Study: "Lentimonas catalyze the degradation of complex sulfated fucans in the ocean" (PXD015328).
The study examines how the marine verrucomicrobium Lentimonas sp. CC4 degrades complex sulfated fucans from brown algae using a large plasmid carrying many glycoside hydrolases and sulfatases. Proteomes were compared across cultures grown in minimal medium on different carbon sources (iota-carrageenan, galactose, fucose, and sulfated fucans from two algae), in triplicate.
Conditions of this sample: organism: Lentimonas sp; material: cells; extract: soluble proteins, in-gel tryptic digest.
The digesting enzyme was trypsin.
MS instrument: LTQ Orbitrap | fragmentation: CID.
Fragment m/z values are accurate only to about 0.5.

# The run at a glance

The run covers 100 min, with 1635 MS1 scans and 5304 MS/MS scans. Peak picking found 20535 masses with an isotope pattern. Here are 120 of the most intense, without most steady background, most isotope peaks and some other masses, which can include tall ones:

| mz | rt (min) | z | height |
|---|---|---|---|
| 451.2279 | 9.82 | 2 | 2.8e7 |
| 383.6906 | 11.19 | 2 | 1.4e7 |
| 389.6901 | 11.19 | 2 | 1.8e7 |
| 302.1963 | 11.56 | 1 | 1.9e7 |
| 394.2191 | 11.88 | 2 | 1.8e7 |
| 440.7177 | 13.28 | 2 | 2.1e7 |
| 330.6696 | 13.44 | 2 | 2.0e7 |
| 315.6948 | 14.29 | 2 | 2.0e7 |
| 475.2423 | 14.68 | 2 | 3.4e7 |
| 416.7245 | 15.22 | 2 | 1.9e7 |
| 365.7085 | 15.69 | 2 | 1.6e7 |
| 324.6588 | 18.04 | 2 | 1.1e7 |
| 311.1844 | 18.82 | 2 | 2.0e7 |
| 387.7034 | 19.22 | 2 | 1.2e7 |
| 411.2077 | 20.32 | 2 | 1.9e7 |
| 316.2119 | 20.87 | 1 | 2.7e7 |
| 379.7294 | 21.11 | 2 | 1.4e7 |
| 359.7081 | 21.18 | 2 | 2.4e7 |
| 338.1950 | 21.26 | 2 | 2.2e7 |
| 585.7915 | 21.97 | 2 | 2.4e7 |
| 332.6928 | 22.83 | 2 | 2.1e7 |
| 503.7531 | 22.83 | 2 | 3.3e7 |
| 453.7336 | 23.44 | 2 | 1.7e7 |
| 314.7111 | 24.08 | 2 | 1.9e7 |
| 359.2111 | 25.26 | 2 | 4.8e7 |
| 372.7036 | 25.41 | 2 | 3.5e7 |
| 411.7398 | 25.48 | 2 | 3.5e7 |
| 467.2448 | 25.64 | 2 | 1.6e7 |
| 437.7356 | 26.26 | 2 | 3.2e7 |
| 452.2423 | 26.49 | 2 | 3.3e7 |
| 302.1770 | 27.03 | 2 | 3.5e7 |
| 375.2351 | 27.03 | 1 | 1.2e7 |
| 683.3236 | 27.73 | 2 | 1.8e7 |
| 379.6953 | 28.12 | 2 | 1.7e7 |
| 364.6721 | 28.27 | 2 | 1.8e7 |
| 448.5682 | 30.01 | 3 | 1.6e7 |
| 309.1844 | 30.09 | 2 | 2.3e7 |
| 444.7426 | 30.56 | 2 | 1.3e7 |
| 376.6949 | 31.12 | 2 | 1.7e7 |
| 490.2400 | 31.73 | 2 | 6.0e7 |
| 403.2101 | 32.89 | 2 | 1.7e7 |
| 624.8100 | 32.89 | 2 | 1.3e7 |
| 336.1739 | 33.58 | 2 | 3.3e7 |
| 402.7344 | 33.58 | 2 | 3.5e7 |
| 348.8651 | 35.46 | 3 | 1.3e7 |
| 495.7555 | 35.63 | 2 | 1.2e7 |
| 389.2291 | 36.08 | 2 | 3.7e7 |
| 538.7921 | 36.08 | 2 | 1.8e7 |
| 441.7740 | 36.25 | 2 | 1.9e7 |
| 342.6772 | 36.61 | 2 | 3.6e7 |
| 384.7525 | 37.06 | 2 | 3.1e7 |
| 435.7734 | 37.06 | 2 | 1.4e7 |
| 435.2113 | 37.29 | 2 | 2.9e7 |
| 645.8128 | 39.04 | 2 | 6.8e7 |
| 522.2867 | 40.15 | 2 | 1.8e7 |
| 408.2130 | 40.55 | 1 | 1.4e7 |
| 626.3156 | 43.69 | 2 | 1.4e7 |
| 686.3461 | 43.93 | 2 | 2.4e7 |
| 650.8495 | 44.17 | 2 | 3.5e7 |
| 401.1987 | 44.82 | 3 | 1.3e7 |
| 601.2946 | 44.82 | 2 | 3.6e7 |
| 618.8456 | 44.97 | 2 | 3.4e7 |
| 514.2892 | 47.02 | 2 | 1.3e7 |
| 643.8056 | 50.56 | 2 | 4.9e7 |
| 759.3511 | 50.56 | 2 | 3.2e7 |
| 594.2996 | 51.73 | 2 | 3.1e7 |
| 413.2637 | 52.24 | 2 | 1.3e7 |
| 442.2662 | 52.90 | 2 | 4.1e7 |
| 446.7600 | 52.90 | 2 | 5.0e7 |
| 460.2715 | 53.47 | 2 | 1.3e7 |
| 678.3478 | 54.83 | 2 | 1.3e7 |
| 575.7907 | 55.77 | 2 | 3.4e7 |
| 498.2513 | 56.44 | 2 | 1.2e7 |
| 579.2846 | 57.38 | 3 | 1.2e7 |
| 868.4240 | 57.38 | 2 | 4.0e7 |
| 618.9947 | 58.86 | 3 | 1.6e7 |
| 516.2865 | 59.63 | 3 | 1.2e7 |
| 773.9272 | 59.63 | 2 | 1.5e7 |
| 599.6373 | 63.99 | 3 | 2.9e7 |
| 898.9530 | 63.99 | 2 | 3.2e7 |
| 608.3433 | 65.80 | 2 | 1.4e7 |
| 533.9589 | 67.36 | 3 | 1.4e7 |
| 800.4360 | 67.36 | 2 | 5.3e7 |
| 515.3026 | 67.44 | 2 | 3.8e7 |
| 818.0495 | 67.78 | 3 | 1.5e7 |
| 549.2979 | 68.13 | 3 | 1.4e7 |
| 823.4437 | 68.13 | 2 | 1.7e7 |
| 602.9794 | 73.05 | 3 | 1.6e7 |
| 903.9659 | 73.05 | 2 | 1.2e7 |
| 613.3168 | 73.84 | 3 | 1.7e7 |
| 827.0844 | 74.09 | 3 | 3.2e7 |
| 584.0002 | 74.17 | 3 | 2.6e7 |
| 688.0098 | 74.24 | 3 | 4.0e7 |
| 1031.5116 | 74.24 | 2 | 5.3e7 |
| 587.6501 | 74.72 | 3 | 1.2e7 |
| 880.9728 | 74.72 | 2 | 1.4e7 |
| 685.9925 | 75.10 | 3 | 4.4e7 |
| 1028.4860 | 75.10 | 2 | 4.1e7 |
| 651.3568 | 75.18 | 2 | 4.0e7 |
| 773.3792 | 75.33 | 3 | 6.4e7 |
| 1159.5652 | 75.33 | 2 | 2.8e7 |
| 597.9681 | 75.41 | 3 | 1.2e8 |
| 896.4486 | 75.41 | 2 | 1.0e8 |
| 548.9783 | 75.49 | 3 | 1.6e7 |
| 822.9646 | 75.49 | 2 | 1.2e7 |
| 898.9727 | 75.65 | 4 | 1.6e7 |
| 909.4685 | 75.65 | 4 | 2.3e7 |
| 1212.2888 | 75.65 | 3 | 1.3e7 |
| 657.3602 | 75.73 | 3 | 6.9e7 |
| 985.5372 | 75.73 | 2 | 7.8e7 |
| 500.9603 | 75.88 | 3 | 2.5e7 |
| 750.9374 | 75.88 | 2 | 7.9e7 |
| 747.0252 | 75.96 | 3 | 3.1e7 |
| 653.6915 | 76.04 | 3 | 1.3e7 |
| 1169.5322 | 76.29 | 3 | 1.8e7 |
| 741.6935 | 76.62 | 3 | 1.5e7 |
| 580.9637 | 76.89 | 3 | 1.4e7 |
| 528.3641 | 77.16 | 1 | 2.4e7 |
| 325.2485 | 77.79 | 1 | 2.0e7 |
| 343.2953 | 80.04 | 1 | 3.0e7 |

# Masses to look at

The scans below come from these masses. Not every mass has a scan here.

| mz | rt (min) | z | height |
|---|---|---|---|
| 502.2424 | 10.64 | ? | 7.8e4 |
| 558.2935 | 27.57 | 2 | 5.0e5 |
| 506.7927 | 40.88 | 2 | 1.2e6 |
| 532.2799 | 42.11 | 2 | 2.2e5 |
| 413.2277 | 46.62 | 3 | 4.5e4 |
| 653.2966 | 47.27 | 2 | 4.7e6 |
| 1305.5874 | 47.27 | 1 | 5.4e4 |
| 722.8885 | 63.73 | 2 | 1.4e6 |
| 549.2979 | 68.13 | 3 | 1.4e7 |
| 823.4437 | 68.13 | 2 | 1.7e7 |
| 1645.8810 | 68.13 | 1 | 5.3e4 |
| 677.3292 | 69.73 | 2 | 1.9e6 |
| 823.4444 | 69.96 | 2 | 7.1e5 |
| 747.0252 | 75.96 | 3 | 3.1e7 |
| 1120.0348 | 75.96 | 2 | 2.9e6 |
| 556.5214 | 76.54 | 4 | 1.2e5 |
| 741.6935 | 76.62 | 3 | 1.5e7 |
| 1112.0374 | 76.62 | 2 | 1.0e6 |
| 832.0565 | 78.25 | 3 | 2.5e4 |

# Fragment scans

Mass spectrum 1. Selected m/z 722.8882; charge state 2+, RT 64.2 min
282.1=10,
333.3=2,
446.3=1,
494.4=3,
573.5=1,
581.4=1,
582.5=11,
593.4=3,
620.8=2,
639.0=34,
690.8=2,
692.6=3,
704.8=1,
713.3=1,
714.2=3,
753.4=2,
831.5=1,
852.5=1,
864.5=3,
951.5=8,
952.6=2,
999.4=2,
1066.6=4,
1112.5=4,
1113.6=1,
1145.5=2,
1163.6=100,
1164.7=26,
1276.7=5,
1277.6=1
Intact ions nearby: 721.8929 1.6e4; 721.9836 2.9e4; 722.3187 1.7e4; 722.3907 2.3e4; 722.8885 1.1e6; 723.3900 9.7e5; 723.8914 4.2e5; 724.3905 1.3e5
Fragment annotation:
333.3 y3+
446.3 y4+
593.4 y5+
692.6 y6+
864.5 y8+
951.5 y9+
1066.6 y10+
1163.6 y11+
582.5 y11++
1276.7 y12+
639.0 y12++
282.1 b3+
494.4 b5+
581.4 b6+
753.4 b8+
852.5 b9+
1112.5 b11+
714.2 parent-H2O++
952.6 y9+ 13C
1113.6 b11+ 13C
1164.7 y11+ 13C
1277.6 y12+ 13C
Leading candidate: PALPDSGDVFISVK (high, 99%)

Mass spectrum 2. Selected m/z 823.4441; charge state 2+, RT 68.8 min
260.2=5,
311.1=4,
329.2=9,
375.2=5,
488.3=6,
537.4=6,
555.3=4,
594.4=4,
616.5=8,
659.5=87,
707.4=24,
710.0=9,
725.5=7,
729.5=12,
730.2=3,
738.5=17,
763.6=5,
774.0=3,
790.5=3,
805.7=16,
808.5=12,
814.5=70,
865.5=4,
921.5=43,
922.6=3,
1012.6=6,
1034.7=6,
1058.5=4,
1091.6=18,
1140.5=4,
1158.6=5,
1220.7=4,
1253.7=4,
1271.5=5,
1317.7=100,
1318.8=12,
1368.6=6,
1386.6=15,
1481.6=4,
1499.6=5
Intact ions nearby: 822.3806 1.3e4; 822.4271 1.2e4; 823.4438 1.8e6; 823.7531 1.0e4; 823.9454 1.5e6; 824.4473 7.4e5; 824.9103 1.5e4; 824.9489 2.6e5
Fragment annotation:
260.2 y2+
375.2 y3+
488.3 y4+
616.5 y5+
763.6 y6+
921.5 y8+
1034.7 y9+
1091.6 y10+
555.3 b6+
725.5 b8+
1158.6 b12+
1386.6 b14+
594.4 b7-H2O+
707.4 b8-H2O+
808.5 b9-H2O+
865.5 b10-H2O+
1012.6 b11-H2O+
1140.5 b12-H2O+
1253.7 b13-H2O+
1368.6 b14-H2O+
814.5 parent-H2O++
922.6 y8+ 13C
Leading candidate: IAGTPDGITGFQLDLK (high, 99%)

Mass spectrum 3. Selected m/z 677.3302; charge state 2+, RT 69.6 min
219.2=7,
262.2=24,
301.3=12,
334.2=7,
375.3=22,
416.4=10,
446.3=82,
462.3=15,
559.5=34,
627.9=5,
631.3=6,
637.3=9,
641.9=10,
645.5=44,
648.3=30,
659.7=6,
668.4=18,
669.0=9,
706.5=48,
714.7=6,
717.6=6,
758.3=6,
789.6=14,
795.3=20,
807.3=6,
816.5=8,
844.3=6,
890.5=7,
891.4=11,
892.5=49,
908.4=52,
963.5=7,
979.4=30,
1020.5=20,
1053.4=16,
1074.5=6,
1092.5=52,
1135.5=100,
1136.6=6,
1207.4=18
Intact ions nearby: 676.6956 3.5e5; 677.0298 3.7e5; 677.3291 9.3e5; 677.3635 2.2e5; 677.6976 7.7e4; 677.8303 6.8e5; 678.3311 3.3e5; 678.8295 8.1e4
Fragment annotation:
262.2 y2+
375.3 y3+
446.3 y4+
559.5 y5+
706.5 y6+
892.5 y7+
1020.5 y8+
1135.5 y9+
641.9 y10++
219.2 b2+
334.2 b3+
462.3 b4+
648.3 b5+
795.3 b6+
908.4 b7+
979.4 b8+
1092.5 b9+
1207.4 b10+
631.3 b5-NH3+
890.5 b7-H2O+
891.4 b7-NH3+
1074.5 b9-H2O+
668.4 parent-H2O++
1136.6 y9+ 13C
Leading candidate: AM(+15.99)DQWFIALDK (high, 99%)

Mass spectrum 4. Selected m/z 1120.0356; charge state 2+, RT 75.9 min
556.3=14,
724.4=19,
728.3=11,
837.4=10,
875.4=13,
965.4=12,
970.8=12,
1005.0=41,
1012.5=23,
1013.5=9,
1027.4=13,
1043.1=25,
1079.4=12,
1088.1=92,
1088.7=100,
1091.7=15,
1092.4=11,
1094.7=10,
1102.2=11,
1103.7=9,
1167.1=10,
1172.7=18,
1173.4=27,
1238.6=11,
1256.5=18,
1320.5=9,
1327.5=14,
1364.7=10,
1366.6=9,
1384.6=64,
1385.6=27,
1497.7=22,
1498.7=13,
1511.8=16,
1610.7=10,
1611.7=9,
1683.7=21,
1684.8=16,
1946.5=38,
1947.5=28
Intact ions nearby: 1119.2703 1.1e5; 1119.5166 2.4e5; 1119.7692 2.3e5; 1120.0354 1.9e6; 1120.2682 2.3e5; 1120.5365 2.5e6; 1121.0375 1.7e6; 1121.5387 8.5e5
Fragment annotation:
556.3 y4+
728.3 y6+
875.4 y7+
1012.5 y8+
1256.5 y10+
1327.5 y11+
1384.6 y12+
1497.7 y13+
1610.7 y14+
1364.7 b13+
1511.8 b14+
1683.7 b16+
1238.6 y10-H2O+
1366.6 y12-H2O+
724.4 b7-H2O+
837.4 b8-H2O+
1094.7 b11-H2O+
1013.5 y8+ 13C
1385.6 y12+ 13C
1498.7 y13+ 13C
1611.7 y14+ 13C
1684.8 b16+ 13C
Leading candidate: SVILTDILGAEDHFGDM(+15.99)DFK (high, 99%)

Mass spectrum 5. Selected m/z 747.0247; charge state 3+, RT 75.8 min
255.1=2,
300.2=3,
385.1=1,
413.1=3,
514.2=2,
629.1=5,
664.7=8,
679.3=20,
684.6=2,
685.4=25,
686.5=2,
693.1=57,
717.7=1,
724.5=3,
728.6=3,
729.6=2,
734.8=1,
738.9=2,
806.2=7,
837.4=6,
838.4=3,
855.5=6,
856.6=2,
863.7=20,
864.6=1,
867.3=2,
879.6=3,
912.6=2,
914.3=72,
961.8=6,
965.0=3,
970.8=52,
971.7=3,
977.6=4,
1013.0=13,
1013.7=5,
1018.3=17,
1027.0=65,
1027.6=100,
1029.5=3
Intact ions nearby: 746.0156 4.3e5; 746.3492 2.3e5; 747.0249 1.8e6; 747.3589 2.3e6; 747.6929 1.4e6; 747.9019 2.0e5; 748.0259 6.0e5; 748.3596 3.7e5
Fragment annotation:
693.1 y12++
863.7 y15++
914.3 y16++
970.8 y17++
1027.0 y18++
685.4 y18+++
300.2 b3+
413.1 b4+
855.5 b8+
912.6 b9+
724.5 b7-H2O+
837.4 b8-H2O+
679.3 y18-H2O+++ or y18-NH3+++
1018.3 y18-H2O++ or y18-NH3++
838.4 b8-H2O+ 13C
856.6 b8+ 13C
Leading candidate: SVILTDILGAEDHFGDM(+15.99)DFK (fairly high, 90%)

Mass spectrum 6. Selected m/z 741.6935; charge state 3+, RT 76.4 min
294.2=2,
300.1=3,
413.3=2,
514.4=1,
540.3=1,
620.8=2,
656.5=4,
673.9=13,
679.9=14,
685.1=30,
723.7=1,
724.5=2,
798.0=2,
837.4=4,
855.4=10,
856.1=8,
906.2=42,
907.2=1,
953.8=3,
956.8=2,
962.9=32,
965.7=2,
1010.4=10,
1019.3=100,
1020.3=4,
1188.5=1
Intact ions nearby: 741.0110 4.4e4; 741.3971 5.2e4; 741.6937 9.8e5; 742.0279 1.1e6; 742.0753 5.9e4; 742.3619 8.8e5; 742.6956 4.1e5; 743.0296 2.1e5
Compared with scan 5, this peptide measures about 15.99 Da lighter. The peaks in common include scan 5's b3+ and b4+. Moved by the same mass, divided by the ion's charge: scan 5's y12++ to 685.1, y16++ to 906.2, y17++ to 962.9, y18++ to 1019.3, y18+++ to 679.9.
Fragment annotation:
294.2 y2+
540.3 y4+
656.5 y11++
685.1 y12++
906.2 y16++
962.9 y17++
1019.3 y18++
679.9 y18+++
300.1 b3+
413.3 b4+
514.4 b5+
837.4 b8-H2O+
673.9 b13-H2O++ or y18-H2O+++
855.4 y15++ or b8+
1010.4 y18-H2O++ or y18-NH3++
Leading candidate: SVILTDILGAEDHFGDMDFK (high, 99%)

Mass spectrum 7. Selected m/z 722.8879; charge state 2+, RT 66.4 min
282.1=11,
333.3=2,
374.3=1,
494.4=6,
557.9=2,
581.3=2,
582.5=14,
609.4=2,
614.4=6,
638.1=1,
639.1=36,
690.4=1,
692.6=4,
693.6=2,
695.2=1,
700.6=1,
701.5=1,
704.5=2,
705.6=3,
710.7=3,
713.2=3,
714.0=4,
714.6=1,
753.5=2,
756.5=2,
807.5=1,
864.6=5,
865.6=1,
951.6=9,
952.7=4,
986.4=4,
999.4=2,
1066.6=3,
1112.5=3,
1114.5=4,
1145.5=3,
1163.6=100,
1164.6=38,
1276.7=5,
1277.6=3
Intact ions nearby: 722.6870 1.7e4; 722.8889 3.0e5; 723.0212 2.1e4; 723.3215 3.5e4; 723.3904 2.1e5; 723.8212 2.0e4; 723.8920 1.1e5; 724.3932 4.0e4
The same precursor as scan 1, but 2 min later. Shared peaks include that scan's y6+, y8+, y9+, y10+, y11+, y11++, y12+ and y12++.
Fragment annotation:
333.3 y3+
692.6 y6+
864.6 y8+
951.6 y9+
1066.6 y10+
1163.6 y11+
582.5 y11++
1276.7 y12+
639.1 y12++
282.1 b3+
494.4 b5+
581.3 b6+
753.5 b8+
999.4 b10+
1112.5 b11+
1145.5 y11-H2O+
714.0 parent-H2O++
693.6 y6+ 13C
865.6 y8+ 13C
952.7 y9+ 13C
1164.6 y11+ 13C
1277.6 y12+ 13C
Leading candidate: PALPDSGDVFISVK (high, 99%)

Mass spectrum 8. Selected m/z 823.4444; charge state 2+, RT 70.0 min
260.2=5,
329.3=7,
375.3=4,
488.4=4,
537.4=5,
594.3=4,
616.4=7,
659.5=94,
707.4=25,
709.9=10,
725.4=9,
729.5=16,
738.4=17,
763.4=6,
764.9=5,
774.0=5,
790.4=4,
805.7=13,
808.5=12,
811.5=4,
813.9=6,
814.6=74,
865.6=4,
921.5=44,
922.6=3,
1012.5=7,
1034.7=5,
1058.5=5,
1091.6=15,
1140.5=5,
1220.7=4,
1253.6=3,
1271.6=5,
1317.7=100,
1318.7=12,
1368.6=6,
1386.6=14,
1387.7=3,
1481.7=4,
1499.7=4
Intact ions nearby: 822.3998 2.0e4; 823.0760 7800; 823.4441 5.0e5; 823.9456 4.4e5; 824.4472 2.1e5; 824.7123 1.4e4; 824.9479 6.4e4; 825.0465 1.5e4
Same precursor as scan 2. The peaks in common include scan 2's y2+, y3+, y4+, y5+, y6+, y8+, y9+ and y10+.
Fragment annotation:
260.2 y2+
375.3 y3+
488.4 y4+
616.4 y5+
763.4 y6+
921.5 y8+
1034.7 y9+
1091.6 y10+
725.4 b8+
1271.6 b13+
1386.6 b14+
1499.7 b15+
594.3 b7-H2O+
707.4 b8-H2O+
808.5 b9-H2O+
865.6 b10-H2O+
1012.5 b11-H2O+
1140.5 b12-H2O+
1253.6 b13-H2O+
1368.6 b14-H2O+
1481.7 b15-H2O+
814.6 parent-H2O++
922.6 y8+ 13C
Leading candidate: IAGTPDGITGFQLDLK (high, 99%)

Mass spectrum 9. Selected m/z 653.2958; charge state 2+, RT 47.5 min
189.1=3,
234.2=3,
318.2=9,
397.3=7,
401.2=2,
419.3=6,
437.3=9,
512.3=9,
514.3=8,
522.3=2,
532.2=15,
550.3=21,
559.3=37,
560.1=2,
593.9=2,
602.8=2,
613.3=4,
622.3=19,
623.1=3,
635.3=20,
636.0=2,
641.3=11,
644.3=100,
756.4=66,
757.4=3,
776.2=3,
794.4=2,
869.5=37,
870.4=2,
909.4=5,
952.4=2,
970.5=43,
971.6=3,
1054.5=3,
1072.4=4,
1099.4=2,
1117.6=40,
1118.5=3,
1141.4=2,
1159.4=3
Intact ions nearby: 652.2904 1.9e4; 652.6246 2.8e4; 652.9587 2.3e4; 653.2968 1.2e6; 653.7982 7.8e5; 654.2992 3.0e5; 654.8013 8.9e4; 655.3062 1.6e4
Fragment annotation:
234.2 y2+
397.3 y3+
512.3 y4+
641.3 y5+
756.4 y6+
869.5 y7+
970.5 y8+
1117.6 y9+
559.3 y9++
189.1 b2+
437.3 b4+
550.3 b5+
794.4 b7+
909.4 b8+
1072.4 b9+
1159.4 b10+
952.4 y8-H2O+
593.9 y10-H2O++
318.2 b3-H2O+
419.3 b4-H2O+
532.2 b5-H2O+
776.2 b7-H2O+
1054.5 b9-H2O+
1141.4 b10-H2O+
522.3 a5+
644.3 parent-H2O++
757.4 y6+ 13C
870.4 y7+ 13C
971.6 y8+ 13C
1118.5 y9+ 13C
Leading candidate: TSFTLDEDYSK (high, 99%)

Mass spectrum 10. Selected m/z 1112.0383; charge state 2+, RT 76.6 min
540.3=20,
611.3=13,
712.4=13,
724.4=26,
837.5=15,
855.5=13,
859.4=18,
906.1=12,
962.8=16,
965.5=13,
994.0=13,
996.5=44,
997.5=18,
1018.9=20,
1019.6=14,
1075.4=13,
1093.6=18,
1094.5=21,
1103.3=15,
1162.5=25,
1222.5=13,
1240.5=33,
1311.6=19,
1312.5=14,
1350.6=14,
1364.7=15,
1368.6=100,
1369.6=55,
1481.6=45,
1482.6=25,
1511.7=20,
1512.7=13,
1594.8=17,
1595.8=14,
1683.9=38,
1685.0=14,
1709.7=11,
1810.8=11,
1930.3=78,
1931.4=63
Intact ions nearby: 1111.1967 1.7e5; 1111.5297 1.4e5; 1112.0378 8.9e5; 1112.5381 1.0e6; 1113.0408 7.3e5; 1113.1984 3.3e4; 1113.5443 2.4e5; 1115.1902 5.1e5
Same neutral mass as scan 6, in a different charge state and at about the same time. Recurring here: scan 6's y4+, y16++, y17++ and y18++.
Fragment annotation:
540.3 y4+
712.4 y6+
859.4 y7+
996.5 y8+
1240.5 y10+
1311.6 y11+
1368.6 y12+
1481.6 y13+
1594.8 y14+
1709.7 y15+
1810.8 y16+
906.1 y16++
962.8 y17++
1018.9 y18++
855.5 b8+
1364.7 b13+
1511.7 b14+
1683.9 b16+
1222.5 y10-H2O+
1350.6 y12-H2O+
611.3 b6-H2O+
724.4 b7-H2O+
837.5 b8-H2O+
965.5 b18++ or b10-H2O+
1094.5 y9-NH3+ or b11-H2O+
1103.3 parent-H2O++
997.5 y8+ 13C
1312.5 y11+ 13C
1369.6 y12+ 13C
1482.6 y13+ 13C
1512.7 b14+ 13C
1595.8 y14+ 13C
1685.0 b16+ 13C
Leading candidate: SVILTDILGAEDHFGDMDFK (high, 99%)

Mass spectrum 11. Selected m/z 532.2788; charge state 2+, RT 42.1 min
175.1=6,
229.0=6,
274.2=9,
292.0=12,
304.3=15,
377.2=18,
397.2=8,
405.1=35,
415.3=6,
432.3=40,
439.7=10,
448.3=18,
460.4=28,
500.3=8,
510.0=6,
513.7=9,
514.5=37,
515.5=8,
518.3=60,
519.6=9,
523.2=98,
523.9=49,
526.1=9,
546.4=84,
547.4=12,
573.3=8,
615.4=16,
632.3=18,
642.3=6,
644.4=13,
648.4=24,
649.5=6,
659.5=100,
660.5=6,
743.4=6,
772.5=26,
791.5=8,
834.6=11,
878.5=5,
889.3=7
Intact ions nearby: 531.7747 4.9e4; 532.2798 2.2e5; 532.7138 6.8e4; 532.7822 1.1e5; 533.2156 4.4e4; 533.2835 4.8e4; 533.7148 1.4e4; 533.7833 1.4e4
Fragment annotation:
175.1 y1+
304.3 y2+
432.3 y4+
546.4 y5+
659.5 y6+
772.5 y7+
460.4 y8++
405.1 b4+
518.3 b5+
632.3 b6+
415.3 y4-NH3+
274.2 b3-H2O+
500.3 b5-H2O+
615.4 b6-NH3+
743.4 b8-NH3+
523.2 parent-H2O++
547.4 y5+ 13C
660.5 y6+ 13C
Leading candidate: GSFIINGAER (high, 99%)

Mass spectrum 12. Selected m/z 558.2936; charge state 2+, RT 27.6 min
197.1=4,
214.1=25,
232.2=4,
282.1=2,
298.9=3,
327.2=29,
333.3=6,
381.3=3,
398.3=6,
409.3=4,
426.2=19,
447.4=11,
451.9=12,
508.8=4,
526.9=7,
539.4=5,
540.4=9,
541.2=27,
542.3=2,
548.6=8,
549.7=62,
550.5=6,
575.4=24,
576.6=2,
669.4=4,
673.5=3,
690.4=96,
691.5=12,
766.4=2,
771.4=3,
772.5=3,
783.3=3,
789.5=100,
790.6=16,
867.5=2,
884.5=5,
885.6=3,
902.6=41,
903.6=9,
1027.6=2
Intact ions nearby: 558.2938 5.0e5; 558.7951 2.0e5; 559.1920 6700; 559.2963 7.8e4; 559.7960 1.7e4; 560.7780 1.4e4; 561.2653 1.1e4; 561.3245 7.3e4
Fragment annotation:
232.2 y2+
333.3 y3+
447.4 y4+
575.4 y5+
690.4 y6+
789.5 y7+
902.6 y8+
451.9 y8++
508.8 y9++
214.1 b2+
327.2 b3+
426.2 b4+
541.2 b5+
669.4 b6+
783.3 b7+
771.4 y7-H2O+
197.1 b2-NH3+
409.3 b4-NH3+
766.4 b7-NH3+
867.5 b8-NH3+
549.7 parent-H2O++
542.3 b5+ 13C
576.6 y5+ 13C
691.5 y6+ 13C
790.6 y7+ 13C
903.6 y8+ 13C
Leading candidate: VNIVDQNTGR (high, 99%)

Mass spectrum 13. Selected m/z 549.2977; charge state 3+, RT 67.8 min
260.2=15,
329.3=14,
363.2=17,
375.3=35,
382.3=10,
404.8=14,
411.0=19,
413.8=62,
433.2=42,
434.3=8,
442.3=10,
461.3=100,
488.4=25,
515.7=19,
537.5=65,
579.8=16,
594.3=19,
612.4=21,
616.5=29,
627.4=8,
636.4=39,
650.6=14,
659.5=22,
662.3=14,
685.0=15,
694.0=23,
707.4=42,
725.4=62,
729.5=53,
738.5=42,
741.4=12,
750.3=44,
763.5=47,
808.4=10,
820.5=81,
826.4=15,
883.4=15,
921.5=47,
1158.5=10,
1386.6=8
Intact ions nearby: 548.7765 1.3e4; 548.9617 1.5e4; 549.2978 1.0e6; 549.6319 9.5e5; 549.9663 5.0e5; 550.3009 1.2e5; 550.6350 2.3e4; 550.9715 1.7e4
Same neutral mass as scan 2, at another charge. Shared peaks include that scan's b12+, b14+, y2+, y3+, y4+, y5+, y6+ and y8+.
Fragment annotation:
260.2 y2+
375.3 y3+
488.4 y4+
616.5 y5+
763.5 y6+
382.3 y6++
820.5 y7+
411.0 y7++
921.5 y8+
461.3 y8++
612.4 b7+
725.4 b8+
363.2 b8++
826.4 b9+
413.8 b9++
883.4 b10+
442.3 b10++
515.7 b11++
1158.5 b12+
579.8 b12++
636.4 b13++
1386.6 b14+
750.3 b15++
594.3 b7-H2O+
707.4 b8-H2O+
808.4 b9-H2O+
404.8 b9-H2O++
433.2 b10-H2O++
627.4 b13-H2O++
685.0 b14-H2O++
741.4 b15-H2O++
694.0 b14++ or y13-H2O++
Leading candidate: IAGTPDGITGFQLDLK (high, 99%)

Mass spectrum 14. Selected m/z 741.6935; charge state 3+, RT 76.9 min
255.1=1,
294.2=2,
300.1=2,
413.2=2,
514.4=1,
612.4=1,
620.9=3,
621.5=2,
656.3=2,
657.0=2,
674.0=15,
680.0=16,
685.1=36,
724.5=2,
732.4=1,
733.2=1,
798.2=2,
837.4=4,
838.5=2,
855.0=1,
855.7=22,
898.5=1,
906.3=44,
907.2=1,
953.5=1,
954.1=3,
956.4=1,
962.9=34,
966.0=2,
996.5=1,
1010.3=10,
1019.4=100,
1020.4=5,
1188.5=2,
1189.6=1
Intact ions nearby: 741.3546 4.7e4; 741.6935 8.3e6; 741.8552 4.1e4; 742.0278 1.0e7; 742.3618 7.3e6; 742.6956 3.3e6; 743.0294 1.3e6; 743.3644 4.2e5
Same precursor as scan 6 and at about the same time. Shared peaks include scan 6's b3+, b4+, y11++, y12++, y16++, y17++, y18++ and y18+++.
Fragment annotation:
620.9 y10++
656.3 y11++
685.1 y12++
798.2 y14++
906.3 y16++
962.9 y17++
1019.4 y18++
680.0 y18+++
300.1 b3+
413.2 b4+
837.4 b8-H2O+
674.0 b13-H2O++ or y18-H2O+++
855.7 y15++ or b8+
1010.3 y18-H2O++ or y18-NH3++
838.5 b8-H2O+ 13C
Leading candidate: SVILTDILGAEDHFGDMDFK (high, 99%)

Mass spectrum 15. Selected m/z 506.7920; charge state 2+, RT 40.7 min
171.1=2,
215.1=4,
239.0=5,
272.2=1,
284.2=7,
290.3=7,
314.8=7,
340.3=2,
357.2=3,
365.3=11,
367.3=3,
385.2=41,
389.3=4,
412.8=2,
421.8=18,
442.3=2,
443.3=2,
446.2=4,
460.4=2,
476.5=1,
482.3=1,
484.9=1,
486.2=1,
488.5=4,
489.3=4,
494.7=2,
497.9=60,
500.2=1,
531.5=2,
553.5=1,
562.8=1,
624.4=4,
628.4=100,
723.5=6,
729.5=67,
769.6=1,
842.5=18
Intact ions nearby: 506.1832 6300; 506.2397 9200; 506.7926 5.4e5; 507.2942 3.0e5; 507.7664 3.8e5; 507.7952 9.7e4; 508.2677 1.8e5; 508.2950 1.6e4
Fragment annotation:
290.3 y2+
389.3 y3+
460.4 y4+
531.5 y5+
628.4 y6+
314.8 y6++
729.5 y7+
365.3 y7++
842.5 y8+
421.8 y8++
171.1 b2+
284.2 b3+
385.2 b4+
553.5 b6+
624.4 b7+
723.5 b8+
442.3 y4-H2O+
412.8 y8-H2O++
367.3 b4-H2O+
497.9 parent-H2O++
Leading candidate: GLITPAAVDR (high, 99%)

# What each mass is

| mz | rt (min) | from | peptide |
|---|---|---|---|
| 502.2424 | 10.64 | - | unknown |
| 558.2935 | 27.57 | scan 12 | VNIVDQNTGR |
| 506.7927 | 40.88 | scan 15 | GLITPAAVDR |
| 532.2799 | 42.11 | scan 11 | GSFIINGAER |
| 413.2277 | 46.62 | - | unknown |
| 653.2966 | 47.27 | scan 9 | TSFTLDEDYSK |
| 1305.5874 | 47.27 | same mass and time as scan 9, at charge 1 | TSFTLDEDYSK |
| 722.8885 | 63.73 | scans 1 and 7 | PALPDSGDVFISVK |
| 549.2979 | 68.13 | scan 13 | IAGTPDGITGFQLDLK |
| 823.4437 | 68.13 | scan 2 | IAGTPDGITGFQLDLK |
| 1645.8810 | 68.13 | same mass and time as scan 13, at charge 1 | IAGTPDGITGFQLDLK |
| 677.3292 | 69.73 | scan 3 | AM(+15.99)DQWFIALDK |
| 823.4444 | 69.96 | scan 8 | IAGTPDGITGFQLDLK |
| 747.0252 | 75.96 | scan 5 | SVILTDILGAEDHFGDM(+15.99)DFK |
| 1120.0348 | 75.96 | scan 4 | SVILTDILGAEDHFGDM(+15.99)DFK |
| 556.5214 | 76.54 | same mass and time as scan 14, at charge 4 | SVILTDILGAEDHFGDMDFK |
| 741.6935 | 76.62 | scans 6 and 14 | SVILTDILGAEDHFGDMDFK |
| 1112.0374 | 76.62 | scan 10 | SVILTDILGAEDHFGDMDFK |
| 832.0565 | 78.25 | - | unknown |